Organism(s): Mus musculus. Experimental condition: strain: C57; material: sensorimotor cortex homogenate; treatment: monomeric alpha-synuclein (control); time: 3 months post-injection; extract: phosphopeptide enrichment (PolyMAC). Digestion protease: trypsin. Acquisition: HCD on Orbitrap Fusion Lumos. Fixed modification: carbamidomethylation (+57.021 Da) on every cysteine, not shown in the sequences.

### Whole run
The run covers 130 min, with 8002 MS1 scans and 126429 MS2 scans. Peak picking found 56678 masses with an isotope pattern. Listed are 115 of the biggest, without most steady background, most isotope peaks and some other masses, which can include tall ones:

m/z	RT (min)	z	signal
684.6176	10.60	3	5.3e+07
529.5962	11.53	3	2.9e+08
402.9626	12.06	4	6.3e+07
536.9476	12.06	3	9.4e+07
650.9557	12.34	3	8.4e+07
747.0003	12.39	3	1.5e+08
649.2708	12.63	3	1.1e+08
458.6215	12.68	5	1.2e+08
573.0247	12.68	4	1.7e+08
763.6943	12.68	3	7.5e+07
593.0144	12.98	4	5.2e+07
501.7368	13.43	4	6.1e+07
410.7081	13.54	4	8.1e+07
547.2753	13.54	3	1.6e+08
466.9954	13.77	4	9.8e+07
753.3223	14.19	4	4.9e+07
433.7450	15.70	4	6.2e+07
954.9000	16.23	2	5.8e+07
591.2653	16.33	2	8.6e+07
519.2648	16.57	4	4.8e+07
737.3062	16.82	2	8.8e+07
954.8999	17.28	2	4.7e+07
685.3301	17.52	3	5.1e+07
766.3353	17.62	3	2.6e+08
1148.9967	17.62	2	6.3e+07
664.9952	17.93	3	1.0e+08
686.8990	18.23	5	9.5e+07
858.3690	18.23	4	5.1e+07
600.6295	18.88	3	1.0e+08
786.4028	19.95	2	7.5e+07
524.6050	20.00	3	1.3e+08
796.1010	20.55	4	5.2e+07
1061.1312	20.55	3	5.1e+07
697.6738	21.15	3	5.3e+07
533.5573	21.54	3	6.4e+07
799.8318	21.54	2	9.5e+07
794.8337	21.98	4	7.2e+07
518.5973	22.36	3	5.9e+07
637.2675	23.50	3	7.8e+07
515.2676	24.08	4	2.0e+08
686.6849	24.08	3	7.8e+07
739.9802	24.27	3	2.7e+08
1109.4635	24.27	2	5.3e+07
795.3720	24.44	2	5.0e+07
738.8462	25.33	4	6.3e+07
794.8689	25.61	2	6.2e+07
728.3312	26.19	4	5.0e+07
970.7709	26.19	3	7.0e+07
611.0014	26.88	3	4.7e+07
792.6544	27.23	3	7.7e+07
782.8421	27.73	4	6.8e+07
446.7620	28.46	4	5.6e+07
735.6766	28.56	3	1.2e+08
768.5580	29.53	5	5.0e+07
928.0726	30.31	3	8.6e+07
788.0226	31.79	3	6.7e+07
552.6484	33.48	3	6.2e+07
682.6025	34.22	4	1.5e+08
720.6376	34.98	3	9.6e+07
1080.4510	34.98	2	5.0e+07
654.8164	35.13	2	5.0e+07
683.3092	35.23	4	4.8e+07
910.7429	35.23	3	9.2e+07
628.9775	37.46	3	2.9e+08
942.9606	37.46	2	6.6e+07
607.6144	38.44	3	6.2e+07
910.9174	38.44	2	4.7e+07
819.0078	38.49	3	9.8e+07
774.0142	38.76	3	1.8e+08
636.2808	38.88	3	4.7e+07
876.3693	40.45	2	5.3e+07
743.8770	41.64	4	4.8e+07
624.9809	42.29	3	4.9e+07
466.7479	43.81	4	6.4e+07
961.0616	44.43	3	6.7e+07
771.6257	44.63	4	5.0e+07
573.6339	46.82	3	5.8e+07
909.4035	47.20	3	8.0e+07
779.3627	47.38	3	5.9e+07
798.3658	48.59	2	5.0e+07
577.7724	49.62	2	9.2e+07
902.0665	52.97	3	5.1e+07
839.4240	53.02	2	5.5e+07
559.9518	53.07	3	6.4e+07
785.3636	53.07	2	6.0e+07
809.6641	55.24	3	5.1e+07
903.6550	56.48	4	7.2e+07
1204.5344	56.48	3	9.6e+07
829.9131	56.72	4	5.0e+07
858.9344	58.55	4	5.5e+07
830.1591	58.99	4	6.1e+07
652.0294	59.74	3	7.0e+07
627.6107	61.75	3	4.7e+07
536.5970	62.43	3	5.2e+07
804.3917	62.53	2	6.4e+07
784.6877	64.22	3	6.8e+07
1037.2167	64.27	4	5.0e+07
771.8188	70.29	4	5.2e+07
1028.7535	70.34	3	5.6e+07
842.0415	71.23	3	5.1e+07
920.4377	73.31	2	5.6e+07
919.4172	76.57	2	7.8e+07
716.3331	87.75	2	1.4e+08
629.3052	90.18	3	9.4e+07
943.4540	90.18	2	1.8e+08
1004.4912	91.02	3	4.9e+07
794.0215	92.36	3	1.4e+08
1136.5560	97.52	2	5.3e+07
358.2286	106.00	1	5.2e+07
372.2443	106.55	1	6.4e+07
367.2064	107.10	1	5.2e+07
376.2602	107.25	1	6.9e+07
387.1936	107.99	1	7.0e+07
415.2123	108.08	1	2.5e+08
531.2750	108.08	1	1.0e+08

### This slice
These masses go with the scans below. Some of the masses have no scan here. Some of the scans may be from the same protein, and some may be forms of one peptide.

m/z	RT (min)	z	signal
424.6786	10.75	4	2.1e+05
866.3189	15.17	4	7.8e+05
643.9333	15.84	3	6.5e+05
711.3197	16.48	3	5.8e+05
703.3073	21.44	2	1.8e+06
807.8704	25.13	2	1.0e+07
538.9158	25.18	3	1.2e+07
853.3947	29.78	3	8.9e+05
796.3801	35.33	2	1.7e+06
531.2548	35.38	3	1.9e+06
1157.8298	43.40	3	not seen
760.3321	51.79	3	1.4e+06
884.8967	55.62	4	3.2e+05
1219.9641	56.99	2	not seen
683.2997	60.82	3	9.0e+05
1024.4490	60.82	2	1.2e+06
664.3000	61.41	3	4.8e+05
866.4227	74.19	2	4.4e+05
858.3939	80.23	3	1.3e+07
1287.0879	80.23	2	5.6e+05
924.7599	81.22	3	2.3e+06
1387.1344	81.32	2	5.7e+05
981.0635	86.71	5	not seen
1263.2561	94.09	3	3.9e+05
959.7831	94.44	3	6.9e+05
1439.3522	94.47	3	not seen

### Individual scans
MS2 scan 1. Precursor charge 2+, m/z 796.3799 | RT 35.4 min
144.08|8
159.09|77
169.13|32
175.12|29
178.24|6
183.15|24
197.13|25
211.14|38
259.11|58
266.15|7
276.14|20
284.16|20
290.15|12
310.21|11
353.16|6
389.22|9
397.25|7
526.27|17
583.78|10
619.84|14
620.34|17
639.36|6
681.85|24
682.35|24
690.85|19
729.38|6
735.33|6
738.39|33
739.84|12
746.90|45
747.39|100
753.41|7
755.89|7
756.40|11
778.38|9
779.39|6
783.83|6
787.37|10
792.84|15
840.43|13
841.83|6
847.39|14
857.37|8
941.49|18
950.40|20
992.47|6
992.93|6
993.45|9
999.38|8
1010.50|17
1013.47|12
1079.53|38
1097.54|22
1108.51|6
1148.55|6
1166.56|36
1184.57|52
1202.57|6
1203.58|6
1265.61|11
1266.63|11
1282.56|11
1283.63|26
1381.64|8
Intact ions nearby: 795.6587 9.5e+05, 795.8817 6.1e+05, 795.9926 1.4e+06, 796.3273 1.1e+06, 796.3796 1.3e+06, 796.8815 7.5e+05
Peak assignments:
ion	m/z
y1	175.12
y2	290.15
y3	389.22
y4	526.27
y5	639.36
y6	753.41
y7	840.43
y8	941.49
y11	1282.56
y12	1381.64
y13++	739.84
b2	211.14
b3	310.21
b4	397.25
y9-H3PO4	1010.50
y10-H3PO4	1097.54
y11-H3PO4	1184.57
y12-H3PO4	1283.63
y13-H3PO4++	690.85
a2	183.15
precursor-H3PO4++	747.39
precursor-H2O++	787.37
internal PVS-H2O	266.15
internal PVS	284.16
Best match: LPVSSS[Phospho]TSNLHVDR
Posterior probability: 0.85
Could also be: LPVSS[Phospho]STSNLHVDR [0.10]
The site of the modification is ambiguous.
Protein: Tetratricopeptide repeat protein 7B (Ttc7b, E9Q6P5)

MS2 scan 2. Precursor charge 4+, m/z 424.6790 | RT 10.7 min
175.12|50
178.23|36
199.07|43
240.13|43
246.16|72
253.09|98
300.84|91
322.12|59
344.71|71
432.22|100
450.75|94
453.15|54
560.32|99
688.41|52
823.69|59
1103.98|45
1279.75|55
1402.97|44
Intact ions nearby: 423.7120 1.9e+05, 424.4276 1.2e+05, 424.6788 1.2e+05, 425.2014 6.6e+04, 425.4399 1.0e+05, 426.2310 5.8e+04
Peak assignments:
ion	m/z
y1	175.12
y2	246.16
y4	432.22
y5	560.32
y6	688.41
y6++	344.71
y8++	450.75
y8+++	300.84
b2	253.09
b3-H3PO4	322.12
b4-H3PO4	453.15
Best match: DHS[Phospho]MEDPDKKGEAR isolated at M+1
Posterior probability: 0.99
Protein: (E3-independent) E2 ubiquitin-conjugating enzyme UBE2O (Ube2o, Q6ZPJ3)

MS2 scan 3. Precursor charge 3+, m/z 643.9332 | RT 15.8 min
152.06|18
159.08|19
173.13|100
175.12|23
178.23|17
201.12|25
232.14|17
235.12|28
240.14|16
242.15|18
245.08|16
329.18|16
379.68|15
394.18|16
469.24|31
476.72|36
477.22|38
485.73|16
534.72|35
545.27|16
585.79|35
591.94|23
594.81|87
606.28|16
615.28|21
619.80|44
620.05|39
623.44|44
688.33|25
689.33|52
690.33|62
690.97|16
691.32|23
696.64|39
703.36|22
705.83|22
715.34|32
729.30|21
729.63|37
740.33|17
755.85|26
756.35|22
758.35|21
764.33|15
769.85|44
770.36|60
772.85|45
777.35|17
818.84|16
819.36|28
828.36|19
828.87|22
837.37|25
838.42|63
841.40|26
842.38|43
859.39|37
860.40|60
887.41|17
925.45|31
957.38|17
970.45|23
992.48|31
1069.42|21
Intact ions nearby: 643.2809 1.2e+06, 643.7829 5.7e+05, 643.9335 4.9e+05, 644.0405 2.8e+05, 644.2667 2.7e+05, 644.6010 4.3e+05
Peak assignments:
ion	m/z
y3	394.18
y7	838.42
y8	925.45
y14++	764.33
b2	159.08
y14-H3PO4++	715.34
y15-H3PO4++	772.85
y16-H3PO4++	837.37
Best match: GTEDGSGS[Phospho]PHSPPHLCSK
Posterior probability: 0.65
Could also be: GTEDGSGSPHS[Phospho]PPHLCSK [0.15]; GTEDGS[Phospho]GSPHSPPHLCSK [0.10]
The site of the modification is ambiguous.
Protein: Serine/threonine-protein kinase WNK1 (Wnk1, P83741)

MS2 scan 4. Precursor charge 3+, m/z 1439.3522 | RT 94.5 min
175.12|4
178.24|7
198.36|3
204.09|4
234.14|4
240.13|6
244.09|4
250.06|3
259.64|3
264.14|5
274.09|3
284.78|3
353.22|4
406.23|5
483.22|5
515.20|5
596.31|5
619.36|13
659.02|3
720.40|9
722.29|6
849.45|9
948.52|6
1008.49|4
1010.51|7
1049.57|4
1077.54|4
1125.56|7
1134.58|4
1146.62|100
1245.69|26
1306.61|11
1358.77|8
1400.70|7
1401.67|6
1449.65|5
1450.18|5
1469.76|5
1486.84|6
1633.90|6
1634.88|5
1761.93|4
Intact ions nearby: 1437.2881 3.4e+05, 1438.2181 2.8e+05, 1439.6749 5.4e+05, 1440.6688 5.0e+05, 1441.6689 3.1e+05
Peak assignments:
ion	m/z
y1	175.12
y5	619.36
y6	720.40
y7	849.45
y8	948.52
y9	1049.57
y10	1146.62
y11	1245.69
y12	1358.77
y13	1486.84
y14	1633.90
b3-H2O	244.09
Best match: SSSMDQKTPEANSRASSPCQEFEQFQIVPTVETPYLAR
Posterior probability: 0.90
Protein: Kinesin-like protein KIF1B (Kif1b, Q60575)

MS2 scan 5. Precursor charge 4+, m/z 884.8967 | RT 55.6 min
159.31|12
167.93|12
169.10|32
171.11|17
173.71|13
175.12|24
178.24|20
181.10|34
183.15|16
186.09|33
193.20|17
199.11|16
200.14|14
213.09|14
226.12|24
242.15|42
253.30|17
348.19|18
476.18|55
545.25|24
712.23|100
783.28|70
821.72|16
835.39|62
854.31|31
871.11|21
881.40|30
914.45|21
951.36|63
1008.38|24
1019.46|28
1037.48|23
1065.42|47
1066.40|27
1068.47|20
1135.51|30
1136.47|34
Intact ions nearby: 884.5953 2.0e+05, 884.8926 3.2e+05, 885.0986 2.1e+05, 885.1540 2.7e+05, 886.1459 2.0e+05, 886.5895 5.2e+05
Peak assignments:
ion	m/z
y1	175.12
y5	712.23
y6	783.28
y7	854.31
y8	951.36
y8++	476.18
y9	1008.38
y10	1065.42
b2	242.15
b9	914.45
internal PA	169.10
internal LG	171.11
internal PT-H2O	181.10
internal GQ	186.09
internal PT	199.11
internal GPA	226.12
Best match: LQLGTSQEGQGQTGSHGELLT[Phospho]PTAGGPAAGCCCR
Posterior probability: 0.30
Could also be: LQLGTS[Phospho]QEGQGQTGSHGELLTPTAGGPAAGCCCR [0.15]; LQLGTSQEGQGQTGS[Phospho]HGELLTPTAGGPAAGCCCR [0.15]; LQLGTSQEGQGQT[Phospho]GSHGELLTPTAGGPAAGCCCR [0.10]; another sequence or form [0.30]
The site of the modification is ambiguous.
Protein: Calcium/calmodulin-dependent protein kinase type 1 (Camk1, Q91YS8), if the peptide is right

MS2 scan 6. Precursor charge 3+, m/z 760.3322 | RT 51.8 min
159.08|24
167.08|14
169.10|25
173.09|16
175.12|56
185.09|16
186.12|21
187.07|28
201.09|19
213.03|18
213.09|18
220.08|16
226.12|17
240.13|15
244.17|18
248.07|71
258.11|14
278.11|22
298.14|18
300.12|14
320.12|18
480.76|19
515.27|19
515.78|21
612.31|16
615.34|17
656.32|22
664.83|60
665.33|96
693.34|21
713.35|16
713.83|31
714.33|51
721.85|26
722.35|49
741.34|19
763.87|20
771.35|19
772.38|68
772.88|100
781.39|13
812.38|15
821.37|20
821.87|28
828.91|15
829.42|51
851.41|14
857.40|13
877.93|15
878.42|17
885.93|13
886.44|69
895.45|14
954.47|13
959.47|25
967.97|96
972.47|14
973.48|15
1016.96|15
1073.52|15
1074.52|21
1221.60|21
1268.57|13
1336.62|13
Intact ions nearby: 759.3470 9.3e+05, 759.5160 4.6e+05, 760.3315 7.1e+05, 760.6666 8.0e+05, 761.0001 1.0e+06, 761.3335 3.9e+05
Peak assignments:
ion	m/z
y1	175.12
y9++	480.76
y15++	821.37
b2	248.07
y10-H3PO4++	515.27
y13-H3PO4++	664.83
y14-H3PO4++	721.85
y15-H3PO4++	772.38
y16-H3PO4++	828.91
a2	220.08
internal PSD	300.12
y13-H3PO4++ isotope	665.33
y15-H3PO4++ isotope	772.88
y15++ isotope	821.87
Best match: SCYNLTNPSDS[Phospho]GRGSSLLDR
Posterior probability: 0.55
Could also be: SCYNLTNPSDSGRGSS[Phospho]LLDR [0.15]; SCYNLTNPSDSGRGS[Phospho]SLLDR [0.10]; SCYNLTNPS[Phospho]DSGRGSSLLDR [0.05]
The site of the modification is ambiguous.
Protein: Tetratricopeptide repeat protein 7B (Ttc7b, E9Q6P5)

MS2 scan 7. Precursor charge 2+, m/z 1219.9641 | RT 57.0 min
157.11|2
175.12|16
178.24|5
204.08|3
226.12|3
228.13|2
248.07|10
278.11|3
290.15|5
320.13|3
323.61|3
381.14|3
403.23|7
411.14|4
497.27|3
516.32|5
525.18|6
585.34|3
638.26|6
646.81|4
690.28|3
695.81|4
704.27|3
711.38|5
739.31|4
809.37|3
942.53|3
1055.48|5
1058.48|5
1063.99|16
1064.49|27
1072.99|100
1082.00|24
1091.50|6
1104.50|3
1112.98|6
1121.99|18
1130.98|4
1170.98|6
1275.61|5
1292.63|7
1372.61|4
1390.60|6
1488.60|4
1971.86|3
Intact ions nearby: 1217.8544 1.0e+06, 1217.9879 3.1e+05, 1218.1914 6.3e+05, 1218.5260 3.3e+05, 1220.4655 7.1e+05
Peak assignments:
ion	m/z
y1	175.12
y2	290.15
y3	403.23
y4	516.32
b2	248.07
b3	411.14
b4	525.18
b5	638.26
b6	739.31
y5-H3PO4	585.34
y7-H3PO4	809.37
y13-H3PO4	1488.60
precursor-H3PO4++	1170.98
Best match: SCYNLTNPS[Phospho]DSGRGS[Phospho]S[Phospho]LLDR
Posterior probability: 0.50
Could also be: SCYNLTNPSDS[Phospho]GRGS[Phospho]S[Phospho]LLDR [0.20]; SCYNLTNPS[Phospho]DS[Phospho]GRGSS[Phospho]LLDR [0.20]; SCYNLTNPS[Phospho]DS[Phospho]GRGS[Phospho]SLLDR [0.05]
The site of the modification is ambiguous.
Protein: Tetratricopeptide repeat protein 7B (Ttc7b, E9Q6P5)

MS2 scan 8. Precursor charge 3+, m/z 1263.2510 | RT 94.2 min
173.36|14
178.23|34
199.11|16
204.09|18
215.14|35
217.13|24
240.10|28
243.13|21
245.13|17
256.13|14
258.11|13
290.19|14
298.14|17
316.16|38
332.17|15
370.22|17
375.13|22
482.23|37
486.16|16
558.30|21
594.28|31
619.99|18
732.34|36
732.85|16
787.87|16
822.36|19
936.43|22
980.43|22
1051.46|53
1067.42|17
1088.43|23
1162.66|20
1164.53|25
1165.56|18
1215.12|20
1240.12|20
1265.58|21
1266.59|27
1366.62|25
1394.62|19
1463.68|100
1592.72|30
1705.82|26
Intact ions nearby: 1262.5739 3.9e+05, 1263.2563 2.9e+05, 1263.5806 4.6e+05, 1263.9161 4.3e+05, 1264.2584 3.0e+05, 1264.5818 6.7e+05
Peak assignments:
ion	m/z
y8	936.43
y9	1051.46
y10	1164.53
y11	1265.58
y12	1366.62
y13	1463.68
y13++	732.34
y14	1592.72
y15	1705.82
b2	243.13
y14-H2O++	787.87
y21-NH3++	1165.56
b4-H2O	482.23
a2	215.14
internal PT	199.11
internal PF-CO	217.13
internal EQ-H2O	240.10
internal PF	245.13
internal EQ	258.11
internal PFA	316.16
internal QMD	375.13
y11 isotope	1266.59
Best match: ELEQMDVS[Phospho]SEVNIVNPFALEPTTLDNEDSDTKK
Posterior probability: 0.50
Could also be: ELEQMDVSS[Phospho]EVNIVNPFALEPTTLDNEDSDTKK [0.40]
The site of the modification is ambiguous.
Protein: Excitatory amino acid transporter 3 (Slc1a1, P51906)

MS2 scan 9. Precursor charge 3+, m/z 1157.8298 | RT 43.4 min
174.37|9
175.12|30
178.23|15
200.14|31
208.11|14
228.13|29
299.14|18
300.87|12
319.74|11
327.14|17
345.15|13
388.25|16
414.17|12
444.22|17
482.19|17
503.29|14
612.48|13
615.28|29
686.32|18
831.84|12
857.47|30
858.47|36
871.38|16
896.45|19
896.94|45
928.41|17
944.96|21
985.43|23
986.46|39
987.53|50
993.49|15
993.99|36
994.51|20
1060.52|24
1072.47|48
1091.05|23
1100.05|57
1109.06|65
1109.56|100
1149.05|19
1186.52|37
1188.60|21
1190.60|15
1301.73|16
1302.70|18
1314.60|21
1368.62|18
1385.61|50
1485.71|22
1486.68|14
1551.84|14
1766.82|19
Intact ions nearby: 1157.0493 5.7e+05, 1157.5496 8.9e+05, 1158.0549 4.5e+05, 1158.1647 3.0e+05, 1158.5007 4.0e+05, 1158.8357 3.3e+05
Peak assignments:
ion	m/z
y1	175.12
y4	444.22
y7	615.28
y8	686.32
y12	928.41
y13	985.43
y14	1072.47
y15	1186.52
y16	1314.60
y17	1385.61
y21++	896.45
y22++	944.96
y23++	993.49
b2	327.14
b3	414.17
y17-NH3	1368.62
a2	299.14
y23++ isotope	993.99
Best match: YYSEGESAGGGSSSS[Phospho]PPPPLVAQNSGGGGAAGGGPGDR
Posterior probability: 0.30
Could also be: YYSEGES[Phospho]AGGGSSSSPPPPLVAQNSGGGGAAGGGPGDR [0.30]; YYSEGESAGGGS[Phospho]SSSPPPPLVAQNSGGGGAAGGGPGDR [0.10]; YYSEGESAGGGSS[Phospho]SSPPPPLVAQNSGGGGAAGGGPGDR [0.10]; another sequence or form [0.20]
The site of the modification is ambiguous.
Protein: DDHD domain containing 1 (Ddhd1, F8WIJ5), if the peptide is right

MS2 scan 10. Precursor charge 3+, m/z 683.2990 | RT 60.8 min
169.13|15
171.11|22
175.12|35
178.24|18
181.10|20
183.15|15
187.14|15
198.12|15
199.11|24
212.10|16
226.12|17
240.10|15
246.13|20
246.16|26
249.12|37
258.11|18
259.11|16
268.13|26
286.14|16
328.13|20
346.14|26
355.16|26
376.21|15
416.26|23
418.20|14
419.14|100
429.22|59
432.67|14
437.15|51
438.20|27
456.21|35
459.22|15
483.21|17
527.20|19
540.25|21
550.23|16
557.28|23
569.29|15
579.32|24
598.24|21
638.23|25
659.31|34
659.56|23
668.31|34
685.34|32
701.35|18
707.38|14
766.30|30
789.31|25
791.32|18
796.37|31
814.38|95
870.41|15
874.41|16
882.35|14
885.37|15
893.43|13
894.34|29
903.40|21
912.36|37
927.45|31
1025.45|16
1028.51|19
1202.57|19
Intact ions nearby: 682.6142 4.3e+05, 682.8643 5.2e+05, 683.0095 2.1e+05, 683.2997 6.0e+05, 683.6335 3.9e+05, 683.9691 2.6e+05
Peak assignments:
ion	m/z
y1	175.12
y2	246.16
y4	527.20
y5++	328.13
y7	912.36
y8	1025.45
b3	437.15
b4	550.23
y4-H3PO4	429.22
y5-H3PO4	557.28
y5-NH3	638.23
y6-H3PO4	685.34
y6-NH3	766.30
y7-H3PO4	814.38
y7-H2O	894.34
y8-H3PO4	927.45
y9-H3PO4	1028.51
y11-H3PO4	1202.57
b2-H2O	259.11
b3-H2O	419.14
a2	249.12
internal PT-CO	171.11
internal PT-H2O	181.10
internal PT	199.11
internal EQ-H2O	240.10
internal EQ	258.11
internal PTS-H2O	268.13
internal PTS	286.14
Best match: EFCIPTSSTIEQQNS[Phospho]AR
Posterior probability: 0.99
Protein: Mu-type opioid receptor (Oprm1, P42866)

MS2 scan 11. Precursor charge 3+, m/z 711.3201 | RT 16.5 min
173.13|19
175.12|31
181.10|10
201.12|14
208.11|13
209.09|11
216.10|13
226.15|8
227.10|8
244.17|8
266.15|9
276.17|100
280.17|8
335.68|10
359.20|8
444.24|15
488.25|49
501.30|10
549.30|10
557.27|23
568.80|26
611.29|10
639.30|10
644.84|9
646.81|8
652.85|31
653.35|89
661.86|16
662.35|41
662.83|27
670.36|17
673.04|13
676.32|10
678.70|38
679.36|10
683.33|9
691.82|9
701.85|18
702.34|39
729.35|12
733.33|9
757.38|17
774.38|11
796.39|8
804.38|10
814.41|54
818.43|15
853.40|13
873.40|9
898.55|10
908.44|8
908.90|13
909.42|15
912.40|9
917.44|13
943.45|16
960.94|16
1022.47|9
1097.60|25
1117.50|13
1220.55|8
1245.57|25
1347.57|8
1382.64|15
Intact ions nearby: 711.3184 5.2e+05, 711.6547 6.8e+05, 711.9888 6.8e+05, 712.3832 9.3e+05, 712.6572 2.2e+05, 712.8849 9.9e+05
Peak assignments:
ion	m/z
y1	175.12
y2	276.17
y4	488.25
y8	912.40
b2	201.12
b12	1220.55
b13++	639.30
y5-H3PO4	557.27
y6-H3PO4	670.36
y6-H3PO4++	335.68
y7-H3PO4	757.38
y8-H3PO4	814.41
y9-H3PO4	943.45
y11-H3PO4	1117.50
y13-H3PO4	1245.57
y14-H3PO4	1382.64
y14-H3PO4++	691.82
y17-H3PO4++	853.40
y19-H3PO4++	960.94
a2	173.13
internal SQ	216.10
Best match: LSQSVHHGASSEGSLS[Phospho]PDTR
Posterior probability: 0.99
Protein: Actin-binding protein WASF3 (Wasf3, Q8VHI6)

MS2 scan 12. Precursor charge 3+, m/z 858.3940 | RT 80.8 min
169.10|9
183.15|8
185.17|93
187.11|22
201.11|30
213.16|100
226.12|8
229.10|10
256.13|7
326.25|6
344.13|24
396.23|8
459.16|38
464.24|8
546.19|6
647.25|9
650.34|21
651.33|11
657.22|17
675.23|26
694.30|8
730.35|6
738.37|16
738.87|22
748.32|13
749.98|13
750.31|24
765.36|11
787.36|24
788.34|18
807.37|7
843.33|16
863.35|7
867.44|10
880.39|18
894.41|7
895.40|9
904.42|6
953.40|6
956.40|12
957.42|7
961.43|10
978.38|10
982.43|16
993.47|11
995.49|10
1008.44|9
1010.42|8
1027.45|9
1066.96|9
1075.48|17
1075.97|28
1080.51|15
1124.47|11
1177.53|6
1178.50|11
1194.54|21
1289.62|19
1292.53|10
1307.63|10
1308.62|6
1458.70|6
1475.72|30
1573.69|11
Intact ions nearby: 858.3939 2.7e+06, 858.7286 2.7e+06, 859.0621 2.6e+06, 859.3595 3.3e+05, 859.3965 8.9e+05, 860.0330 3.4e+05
Peak assignments:
ion	m/z
y2	187.11
y6	748.32
y7	863.35
y8	978.38
y10	1178.50
y11	1292.53
y14	1573.69
y14++	787.36
y16++	895.40
y18++	1010.42
y20++	1124.47
y20+++	749.98
b2	213.16
b3	326.25
y2-H2O	169.10
y3-H3PO4	256.13
y6-H3PO4	650.34
y7-H3PO4	765.36
y8-H3PO4	880.39
y9-H3PO4	993.47
y10-H3PO4	1080.51
y11-H3PO4	1194.54
y12-H3PO4	1307.63
y12-H2O++	694.30
y14-H3PO4	1475.72
y14-H3PO4++	738.37
y18-H3PO4++	961.43
y20-H3PO4++	1075.48
a2	185.17
internal PM-CO	201.11
internal PM	229.10
internal PMD	344.13
internal PALN	396.23
internal PMDD	459.16
internal PMDDS	546.19
internal PMDDSE	675.23
y14-H3PO4++ isotope	738.87
y20+++ isotope	750.31
y20-H3PO4++ isotope	1075.97
Best match: LVLPMDDSEPALNSLDDTRHS[Phospho]PA
Posterior probability: 0.95
Could also be: LVLPMDDSEPALNSLDDT[Phospho]RHSPA [0.05]
The site of the modification is ambiguous.
Protein: Sodium/hydrogen exchanger 6 (Slc9a6, A1L3P4)

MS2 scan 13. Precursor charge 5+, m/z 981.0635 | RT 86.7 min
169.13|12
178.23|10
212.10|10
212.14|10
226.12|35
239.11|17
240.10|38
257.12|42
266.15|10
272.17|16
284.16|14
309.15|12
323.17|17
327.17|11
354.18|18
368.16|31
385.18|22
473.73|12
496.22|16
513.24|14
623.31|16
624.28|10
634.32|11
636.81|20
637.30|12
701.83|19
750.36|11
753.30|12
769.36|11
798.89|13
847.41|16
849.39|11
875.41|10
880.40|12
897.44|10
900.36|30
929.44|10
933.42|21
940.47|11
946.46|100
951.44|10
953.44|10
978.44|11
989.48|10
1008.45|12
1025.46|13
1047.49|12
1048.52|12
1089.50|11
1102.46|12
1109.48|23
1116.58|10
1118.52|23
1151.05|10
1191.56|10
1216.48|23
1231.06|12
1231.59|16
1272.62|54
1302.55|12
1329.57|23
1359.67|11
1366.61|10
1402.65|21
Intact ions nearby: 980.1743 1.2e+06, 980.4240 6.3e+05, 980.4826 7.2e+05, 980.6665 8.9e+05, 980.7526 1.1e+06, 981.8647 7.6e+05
Peak assignments: -
Best match: no reliable match

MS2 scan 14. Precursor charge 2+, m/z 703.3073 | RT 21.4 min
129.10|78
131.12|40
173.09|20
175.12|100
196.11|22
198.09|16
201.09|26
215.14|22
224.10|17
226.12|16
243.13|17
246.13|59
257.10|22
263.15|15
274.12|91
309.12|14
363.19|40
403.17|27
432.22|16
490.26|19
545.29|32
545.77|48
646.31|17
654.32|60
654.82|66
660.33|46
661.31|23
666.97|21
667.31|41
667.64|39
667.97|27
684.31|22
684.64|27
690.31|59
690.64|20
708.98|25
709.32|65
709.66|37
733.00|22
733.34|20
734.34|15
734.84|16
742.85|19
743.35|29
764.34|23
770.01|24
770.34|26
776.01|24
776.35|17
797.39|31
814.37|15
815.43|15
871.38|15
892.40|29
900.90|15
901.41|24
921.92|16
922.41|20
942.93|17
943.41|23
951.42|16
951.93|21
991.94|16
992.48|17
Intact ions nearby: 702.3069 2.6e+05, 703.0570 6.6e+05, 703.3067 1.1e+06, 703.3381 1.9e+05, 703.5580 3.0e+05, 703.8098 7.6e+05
Peak assignments:
ion	m/z
y1	175.12
y3	432.22
y5	660.33
y6	797.39
b2	201.09
y8-H3PO4++	490.26
a2	173.09
precursor-H3PO4++	654.32
precursor-H3PO4++ isotope	654.82
Best match: AEQS[Phospho]LHDLQER
Posterior probability: 0.85
Could also be: another sequence or form [0.15]
Protein: Stromal interaction molecule 1 (Stim1, P70302)

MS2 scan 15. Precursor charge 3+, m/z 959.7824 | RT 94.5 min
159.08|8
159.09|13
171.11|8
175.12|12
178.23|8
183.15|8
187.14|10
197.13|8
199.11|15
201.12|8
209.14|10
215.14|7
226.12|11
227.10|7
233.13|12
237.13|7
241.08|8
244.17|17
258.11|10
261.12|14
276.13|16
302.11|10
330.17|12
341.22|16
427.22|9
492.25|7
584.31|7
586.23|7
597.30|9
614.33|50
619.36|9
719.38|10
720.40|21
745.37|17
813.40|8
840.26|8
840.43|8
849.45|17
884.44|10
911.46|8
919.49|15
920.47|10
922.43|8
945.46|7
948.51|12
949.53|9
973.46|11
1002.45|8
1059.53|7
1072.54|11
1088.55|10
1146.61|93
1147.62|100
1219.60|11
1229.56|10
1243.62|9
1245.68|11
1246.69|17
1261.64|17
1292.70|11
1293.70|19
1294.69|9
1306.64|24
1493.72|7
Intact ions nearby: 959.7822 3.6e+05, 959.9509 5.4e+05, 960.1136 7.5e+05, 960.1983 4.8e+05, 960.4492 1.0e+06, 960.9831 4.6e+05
Relative to scan 4, the neutral mass is about 1438.71 Da lighter. The peaks in common include scan 4's y1, y5, y6, y7, y8, y10 and y11.
Peak assignments:
ion	m/z
y1	175.12
y5	619.36
y6	720.40
y7	849.45
y8	948.51
y10	1146.61
y11	1245.68
b2	159.08
b7	840.26
y20-NH3++	1219.60
internal TVE	330.17
internal QIV	341.22
internal PTVE	427.22
y10 isotope	1147.62
y11 isotope	1246.69
Best match: ASS[Phospho]PCQEFEQFQIVPTVETPYLAR
Posterior probability: 0.85
Could also be: AS[Phospho]SPCQEFEQFQIVPTVETPYLAR [0.05]
The site of the modification is ambiguous.
Protein: Kinesin-like protein KIF1B (Kif1b, Q60575)

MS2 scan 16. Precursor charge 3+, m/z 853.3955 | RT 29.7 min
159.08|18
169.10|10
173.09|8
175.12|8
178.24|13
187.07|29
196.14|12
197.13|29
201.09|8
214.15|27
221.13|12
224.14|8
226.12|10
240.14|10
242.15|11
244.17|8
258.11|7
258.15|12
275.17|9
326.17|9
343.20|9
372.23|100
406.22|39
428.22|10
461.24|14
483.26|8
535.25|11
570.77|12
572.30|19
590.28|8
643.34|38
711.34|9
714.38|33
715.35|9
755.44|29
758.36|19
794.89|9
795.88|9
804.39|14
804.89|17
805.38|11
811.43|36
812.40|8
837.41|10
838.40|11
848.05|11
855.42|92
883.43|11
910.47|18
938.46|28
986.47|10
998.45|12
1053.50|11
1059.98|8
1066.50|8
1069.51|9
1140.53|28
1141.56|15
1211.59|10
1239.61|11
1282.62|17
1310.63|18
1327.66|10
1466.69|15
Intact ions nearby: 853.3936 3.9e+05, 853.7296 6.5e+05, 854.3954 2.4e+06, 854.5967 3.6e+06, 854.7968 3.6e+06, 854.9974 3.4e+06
Peak assignments:
ion	m/z
y4	461.24
y5	590.28
y7	758.36
y8	855.42
y8++	428.22
b2	242.15
b3	343.20
y2-H2O	258.15
y8-H2O	837.41
y8-NH3	838.40
y9-H3PO4	938.46
y12-H3PO4	1282.62
b2-H2O	224.14
b3-NH3	326.17
a2	214.15
internal AEG	258.11
Best match: QLTFTAEDSGKESKT[Phospho]PPAEGQEK
Posterior probability: 0.75
Could also be: QLTFTAEDSGKES[Phospho]KTPPAEGQEK [0.10]; another sequence or form [0.15]
The site of the modification is ambiguous.
Protein: Translin-associated protein X (Tsnax, Q9QZE7)

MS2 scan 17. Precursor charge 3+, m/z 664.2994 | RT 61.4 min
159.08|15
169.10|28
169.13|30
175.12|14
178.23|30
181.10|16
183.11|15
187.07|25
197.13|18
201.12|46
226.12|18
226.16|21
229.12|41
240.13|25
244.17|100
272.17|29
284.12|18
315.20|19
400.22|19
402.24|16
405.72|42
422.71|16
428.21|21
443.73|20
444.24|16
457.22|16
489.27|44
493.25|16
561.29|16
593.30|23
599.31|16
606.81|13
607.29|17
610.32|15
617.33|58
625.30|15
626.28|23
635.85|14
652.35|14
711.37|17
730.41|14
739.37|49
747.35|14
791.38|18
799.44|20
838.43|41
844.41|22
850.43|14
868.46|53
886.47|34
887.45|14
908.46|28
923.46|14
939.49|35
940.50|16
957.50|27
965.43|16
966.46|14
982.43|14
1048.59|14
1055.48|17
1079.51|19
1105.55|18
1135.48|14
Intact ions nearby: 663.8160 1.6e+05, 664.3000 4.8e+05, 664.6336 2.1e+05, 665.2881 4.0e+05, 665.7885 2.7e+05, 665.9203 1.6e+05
Peak assignments:
ion	m/z
y2	244.17
y3	315.20
y4	402.24
y5	489.27
y6	617.33
y7	730.41
y10	1055.48
b2	229.12
b4	428.21
y2-H2O	226.16
y6-H2O	599.31
y8-H3PO4	799.44
y8-H3PO4++	400.22
y9-H3PO4	886.47
y9-H3PO4++	443.73
y10-H3PO4	957.50
b6-H3PO4	610.32
b7-H3PO4	739.37
b8-H3PO4	838.43
a2	201.12
internal AS	159.08
internal AP	169.10
Best match: VEQALS[Phospho]EVASS[Phospho]LQSSAPK
Posterior probability: 0.90
Could also be: VEQALS[Phospho]EVAS[Phospho]SLQSSAPK [0.05]
The site of the modification is ambiguous.
Protein: Tetratricopeptide repeat protein 7B (Ttc7b, E9Q6P5)

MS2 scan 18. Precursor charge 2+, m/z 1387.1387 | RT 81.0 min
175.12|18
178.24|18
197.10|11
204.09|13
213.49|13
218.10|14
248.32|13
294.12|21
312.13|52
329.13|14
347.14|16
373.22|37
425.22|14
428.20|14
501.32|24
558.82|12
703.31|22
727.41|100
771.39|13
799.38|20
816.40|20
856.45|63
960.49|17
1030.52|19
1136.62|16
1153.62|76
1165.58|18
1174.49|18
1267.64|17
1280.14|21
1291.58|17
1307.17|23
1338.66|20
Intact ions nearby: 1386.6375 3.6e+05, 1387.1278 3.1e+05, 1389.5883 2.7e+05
Peak assignments:
ion	m/z
y1	175.12
y3	373.22
y4	501.32
y6	727.41
y7	856.45
y10	1153.62
b3	347.14
b6	703.31
b7	816.40
b9	1030.52
b3-H2O	329.13
b4-H2O	428.20
b7-NH3	799.38
a2	218.10
Best match: NMTVEQLLTGS[Phospho]PTS[Phospho]PTVEPEKPTR isolated at M+1
Posterior probability: 0.60
Could also be: NMTVEQLLTGSPT[Phospho]S[Phospho]PTVEPEKPTR isolated at M+1 [0.15]; NMTVEQLLT[Phospho]GSPTS[Phospho]PTVEPEKPTR isolated at M+1 [0.05]; another sequence or form [0.20]
The site of the modification is ambiguous.
Protein: (E3-independent) E2 ubiquitin-conjugating enzyme UBE2O (Ube2o, Q6ZPJ3)

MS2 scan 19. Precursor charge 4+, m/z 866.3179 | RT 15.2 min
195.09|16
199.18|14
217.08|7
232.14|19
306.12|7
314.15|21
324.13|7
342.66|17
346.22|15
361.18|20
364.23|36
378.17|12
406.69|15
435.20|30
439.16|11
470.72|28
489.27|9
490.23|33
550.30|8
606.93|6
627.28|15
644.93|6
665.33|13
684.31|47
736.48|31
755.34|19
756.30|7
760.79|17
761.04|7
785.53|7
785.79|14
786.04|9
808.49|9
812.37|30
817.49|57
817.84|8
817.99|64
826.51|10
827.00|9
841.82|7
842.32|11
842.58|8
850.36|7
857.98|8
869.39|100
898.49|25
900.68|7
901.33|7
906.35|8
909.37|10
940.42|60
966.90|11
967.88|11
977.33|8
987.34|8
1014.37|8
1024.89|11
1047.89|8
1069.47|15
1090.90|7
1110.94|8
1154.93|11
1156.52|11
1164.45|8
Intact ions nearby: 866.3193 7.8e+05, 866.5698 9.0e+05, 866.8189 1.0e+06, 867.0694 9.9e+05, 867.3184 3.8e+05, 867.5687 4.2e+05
Peak assignments:
ion	m/z
y2	232.14
y3	361.18
y4	490.23
y5	627.28
y5++	314.15
y6	684.31
y6++	342.66
y7	755.34
y7++	378.17
y8	812.37
y8++	406.69
y9	869.39
y9++	435.20
y10	940.42
y10++	470.72
y11	1069.47
y19++	909.37
y20++	966.90
y20+++	644.93
b3	364.23
b5	550.30
b6	665.33
b3-H2O	346.22
a2	199.18
precursor-H3PO4++++	841.82
internal HG	195.09
internal SE	217.08
internal HGE-H2O	306.12
internal HGE	324.13
internal HGED	439.16
Best match: LIHGEDS[Phospho]DS[Phospho]EGDDDGRGSSGCSEAGGAGHEEGR
Posterior probability: 0.90
Protein: (E3-independent) E2 ubiquitin-conjugating enzyme UBE2O (Ube2o, Q6ZPJ3)

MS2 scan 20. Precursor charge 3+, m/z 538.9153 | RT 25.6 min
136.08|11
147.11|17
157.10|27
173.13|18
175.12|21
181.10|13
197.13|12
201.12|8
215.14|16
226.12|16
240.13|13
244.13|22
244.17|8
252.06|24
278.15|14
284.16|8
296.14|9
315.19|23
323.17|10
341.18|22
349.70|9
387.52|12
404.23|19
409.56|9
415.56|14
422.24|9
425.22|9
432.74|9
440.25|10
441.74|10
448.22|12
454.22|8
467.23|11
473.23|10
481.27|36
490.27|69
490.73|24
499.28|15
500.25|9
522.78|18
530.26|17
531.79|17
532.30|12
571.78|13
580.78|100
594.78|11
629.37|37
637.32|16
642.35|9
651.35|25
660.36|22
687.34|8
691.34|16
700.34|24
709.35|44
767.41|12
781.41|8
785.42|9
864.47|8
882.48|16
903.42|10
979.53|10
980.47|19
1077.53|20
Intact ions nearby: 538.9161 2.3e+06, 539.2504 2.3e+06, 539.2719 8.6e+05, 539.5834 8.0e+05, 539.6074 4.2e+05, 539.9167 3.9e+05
Peak assignments:
ion	m/z
y1	175.12
y3	404.23
y5	629.37
y5++	315.19
y8++	490.73
b2	157.10
b3	244.13
y6-H3PO4++	349.70
y7-H3PO4	785.42
y8-H3PO4	882.48
y8-H3PO4++	441.74
y9-H3PO4	979.53
y9-H3PO4++	490.27
y9-H2O++	530.26
y10-H3PO4++	580.78
y11-H3PO4++	637.32
y13-H3PO4++	709.35
b3-H2O	226.12
b5-H3PO4	440.25
internal SL-CO	173.13
internal SL	201.12
Best match: VGSLT[Phospho]PPSS[Phospho]PKTQR
Posterior probability: 0.95
Protein: AP2-associated protein kinase 1 (Aak1, Q3UHJ0)

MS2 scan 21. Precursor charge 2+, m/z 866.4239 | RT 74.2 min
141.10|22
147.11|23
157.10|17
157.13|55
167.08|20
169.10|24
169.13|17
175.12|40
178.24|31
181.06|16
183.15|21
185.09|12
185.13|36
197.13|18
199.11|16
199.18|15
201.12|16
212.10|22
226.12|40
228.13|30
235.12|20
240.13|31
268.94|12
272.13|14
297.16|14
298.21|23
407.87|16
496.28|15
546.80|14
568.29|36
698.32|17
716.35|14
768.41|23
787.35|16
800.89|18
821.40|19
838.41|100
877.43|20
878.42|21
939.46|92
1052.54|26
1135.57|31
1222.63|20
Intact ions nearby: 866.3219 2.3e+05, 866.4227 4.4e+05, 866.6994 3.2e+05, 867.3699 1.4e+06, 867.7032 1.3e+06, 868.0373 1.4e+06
Peak assignments:
ion	m/z
y1	147.11
y7	838.41
y8	939.46
y9	1052.54
b2	185.13
b3	298.21
y10-H3PO4	1135.57
y10-H3PO4++	568.29
a2	157.13
internal TP	199.11
internal PN	212.10
internal IN	228.13
Best match: AIINST[Phospho]ITPNMTFTK
Posterior probability: 0.75
Could also be: AIINS[Phospho]TITPNMTFTK [0.20]
The site of the modification is ambiguous.
Protein: Homer protein homolog 1 (Homer1, Q9Z2Y3)

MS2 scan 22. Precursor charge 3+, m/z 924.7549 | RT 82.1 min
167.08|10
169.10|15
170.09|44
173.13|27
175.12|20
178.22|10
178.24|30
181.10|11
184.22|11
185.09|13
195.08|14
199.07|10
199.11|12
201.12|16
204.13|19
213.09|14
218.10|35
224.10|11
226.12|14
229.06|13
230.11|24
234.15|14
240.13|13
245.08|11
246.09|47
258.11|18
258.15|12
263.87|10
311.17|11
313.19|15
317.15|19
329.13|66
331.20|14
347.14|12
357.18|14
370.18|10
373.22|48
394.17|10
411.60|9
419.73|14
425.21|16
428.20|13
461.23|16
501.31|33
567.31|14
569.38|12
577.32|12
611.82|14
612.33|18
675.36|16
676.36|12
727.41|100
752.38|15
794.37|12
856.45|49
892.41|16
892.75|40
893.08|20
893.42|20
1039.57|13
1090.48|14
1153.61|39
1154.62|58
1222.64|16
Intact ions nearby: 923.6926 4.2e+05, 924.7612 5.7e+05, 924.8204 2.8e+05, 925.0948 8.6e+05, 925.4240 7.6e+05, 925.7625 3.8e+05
Peak assignments:
ion	m/z
y1	175.12
y3	373.22
y4	501.31
y6	727.41
y7	856.45
y10	1153.61
y10++	577.32
b2	246.09
b3	347.14
y11-H3PO4	1222.64
y11-H3PO4++	611.82
y14-H3PO4++	794.37
b2-NH3	229.06
b3-H2O	329.13
b4-H2O	428.20
a2	218.10
internal TV-CO	173.13
internal PT-H2O	181.10
internal PT	199.11
internal TV	201.12
internal EQ-CO	230.11
internal EK-H2O	240.13
internal EQ	258.11
internal EK	258.15
y11-H3PO4++ isotope	612.33
Best match: NMTVEQLLTGS[Phospho]PTS[Phospho]PTVEPEKPTR
Posterior probability: 0.80
Could also be: NMTVEQLLTGSPT[Phospho]S[Phospho]PTVEPEKPTR [0.05]
The site of the modification is ambiguous.
Protein: (E3-independent) E2 ubiquitin-conjugating enzyme UBE2O (Ube2o, Q6ZPJ3)

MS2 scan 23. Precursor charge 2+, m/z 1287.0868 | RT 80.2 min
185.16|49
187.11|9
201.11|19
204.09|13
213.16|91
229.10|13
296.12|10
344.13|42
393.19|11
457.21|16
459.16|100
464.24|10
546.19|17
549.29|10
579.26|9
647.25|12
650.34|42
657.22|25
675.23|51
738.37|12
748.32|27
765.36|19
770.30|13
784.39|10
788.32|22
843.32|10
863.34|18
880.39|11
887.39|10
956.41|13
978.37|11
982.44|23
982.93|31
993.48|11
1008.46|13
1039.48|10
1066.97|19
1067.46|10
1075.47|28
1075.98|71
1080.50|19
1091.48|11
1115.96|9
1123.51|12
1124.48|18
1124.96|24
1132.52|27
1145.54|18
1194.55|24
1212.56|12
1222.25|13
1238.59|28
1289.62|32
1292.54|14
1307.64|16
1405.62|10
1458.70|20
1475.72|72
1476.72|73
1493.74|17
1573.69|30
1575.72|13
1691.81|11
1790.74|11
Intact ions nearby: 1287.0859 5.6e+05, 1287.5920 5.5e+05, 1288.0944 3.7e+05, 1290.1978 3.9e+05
Same neutral mass as scan 12, in a different charge state. The peaks in common include scan 12's b2, y2, y6, y7, y8, y11, y14 and y20++.
Peak assignments:
ion	m/z
y2	187.11
y6	748.32
y7	863.34
y8	978.37
y11	1292.54
y12	1405.62
y14	1573.69
y20++	1124.48
b2	213.16
b7	784.39
y4-H3PO4	393.19
y5-H3PO4	549.29
y6-H3PO4	650.34
y7-H3PO4	765.36
y8-H3PO4	880.39
y9-H3PO4	993.48
y10-H3PO4	1080.50
y11-H3PO4	1194.55
y12-H3PO4	1307.64
y14-H3PO4	1475.72
y14-H3PO4++	738.37
y16-H3PO4	1691.81
y20-H3PO4++	1075.47
y20-NH3++	1115.96
b9-H2O	982.44
a2	185.16
internal PM-CO	201.11
internal PM	229.10
internal PMD	344.13
internal LPMD	457.21
internal PMDD	459.16
internal PMDDS	546.19
internal PMDDSE	675.23
y20-H3PO4++ isotope	1075.98
y14-H3PO4 isotope	1476.72
Best match: LVLPMDDSEPALNSLDDTRHS[Phospho]PA
Posterior probability: 0.98
Protein: Sodium/hydrogen exchanger 6 (Slc9a6, A1L3P4)

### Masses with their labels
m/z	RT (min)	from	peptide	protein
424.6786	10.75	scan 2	DHS[Phospho]MEDPDKKGEAR isolated at M+1	Ube2o
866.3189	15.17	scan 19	LIHGEDS[Phospho]DS[Phospho]EGDDDGRGSSGCSEAGGAGHEEGR	Ube2o
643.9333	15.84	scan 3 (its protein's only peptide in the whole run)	GTEDGSGS[Phospho]PHSPPHLCSK (site uncertain)	Wnk1 (rests on one peptide)
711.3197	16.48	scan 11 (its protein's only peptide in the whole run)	LSQSVHHGASSEGSLS[Phospho]PDTR	Wasf3 (rests on one peptide)
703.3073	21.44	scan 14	AEQS[Phospho]LHDLQER	Stim1
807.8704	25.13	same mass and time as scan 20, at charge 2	VGSLT[Phospho]PPSS[Phospho]PKTQR	Aak1
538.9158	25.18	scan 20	VGSLT[Phospho]PPSS[Phospho]PKTQR	Aak1
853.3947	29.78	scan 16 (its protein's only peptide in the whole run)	QLTFTAEDSGKESKT[Phospho]PPAEGQEK (site uncertain)	Tsnax (rests on one peptide)
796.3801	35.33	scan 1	LPVSSS[Phospho]TSNLHVDR (site uncertain)	Ttc7b
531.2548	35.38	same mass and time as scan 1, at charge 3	LPVSSS[Phospho]TSNLHVDR (site uncertain)	Ttc7b
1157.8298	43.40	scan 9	YYSEGESAGGGSSSS[Phospho]PPPPLVAQNSGGGGAAGGGPGDR (only a guess)	Ddhd1, if the peptide is right
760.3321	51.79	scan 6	SCYNLTNPSDS[Phospho]GRGSSLLDR (site uncertain)	Ttc7b
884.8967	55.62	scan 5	LQLGTSQEGQGQTGSHGELLT[Phospho]PTAGGPAAGCCCR (only a guess)	Camk1, if the peptide is right
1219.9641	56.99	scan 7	SCYNLTNPS[Phospho]DSGRGS[Phospho]S[Phospho]LLDR (site uncertain)	Ttc7b
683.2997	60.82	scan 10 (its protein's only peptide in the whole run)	EFCIPTSSTIEQQNS[Phospho]AR	Oprm1 (rests on one peptide)
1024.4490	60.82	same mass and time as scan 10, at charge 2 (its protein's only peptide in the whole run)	EFCIPTSSTIEQQNS[Phospho]AR	Oprm1 (rests on one peptide)
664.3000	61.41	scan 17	VEQALS[Phospho]EVASS[Phospho]LQSSAPK (site uncertain)	Ttc7b
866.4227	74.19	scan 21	AIINST[Phospho]ITPNMTFTK (site uncertain)	Homer1
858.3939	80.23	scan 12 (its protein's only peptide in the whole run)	LVLPMDDSEPALNSLDDTRHS[Phospho]PA (site uncertain)	Slc9a6 (rests on one peptide)
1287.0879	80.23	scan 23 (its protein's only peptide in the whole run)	LVLPMDDSEPALNSLDDTRHS[Phospho]PA	Slc9a6 (rests on one peptide)
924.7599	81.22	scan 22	NMTVEQLLTGS[Phospho]PTS[Phospho]PTVEPEKPTR (site uncertain)	Ube2o
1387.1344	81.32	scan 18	NMTVEQLLTGS[Phospho]PTS[Phospho]PTVEPEKPTR isolated at M+1 (site uncertain)	Ube2o
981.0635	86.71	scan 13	unknown	-
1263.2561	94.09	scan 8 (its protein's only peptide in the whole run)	ELEQMDVS[Phospho]SEVNIVNPFALEPTTLDNEDSDTKK (site uncertain)	Slc1a1 (rests on one peptide)
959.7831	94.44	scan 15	ASS[Phospho]PCQEFEQFQIVPTVETPYLAR (site uncertain)	Kif1b
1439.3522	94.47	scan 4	SSSMDQKTPEANSRASSPCQEFEQFQIVPTVETPYLAR	Kif1b

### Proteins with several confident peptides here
- Scans 1, 6, 7 and 17: 3 peptides of Tetratricopeptide repeat protein 7B (Ttc7b, E9Q6P5). These scans cover residues 155-168, 615-634 and 668-685 of its 843 residues.
- Scans 2, 18, 19 and 22: 3 peptides of (E3-independent) E2 ubiquitin-conjugating enzyme UBE2O (Ube2o, Q6ZPJ3). These scans cover residues 76-108, 404-417 and 823-846 of its 1288 residues.
- Scans 4 and 15: 2 peptides of Kinesin-like protein KIF1B (Kif1b, Q60575). These scans cover residues 1643-1680 of its 1816 residues.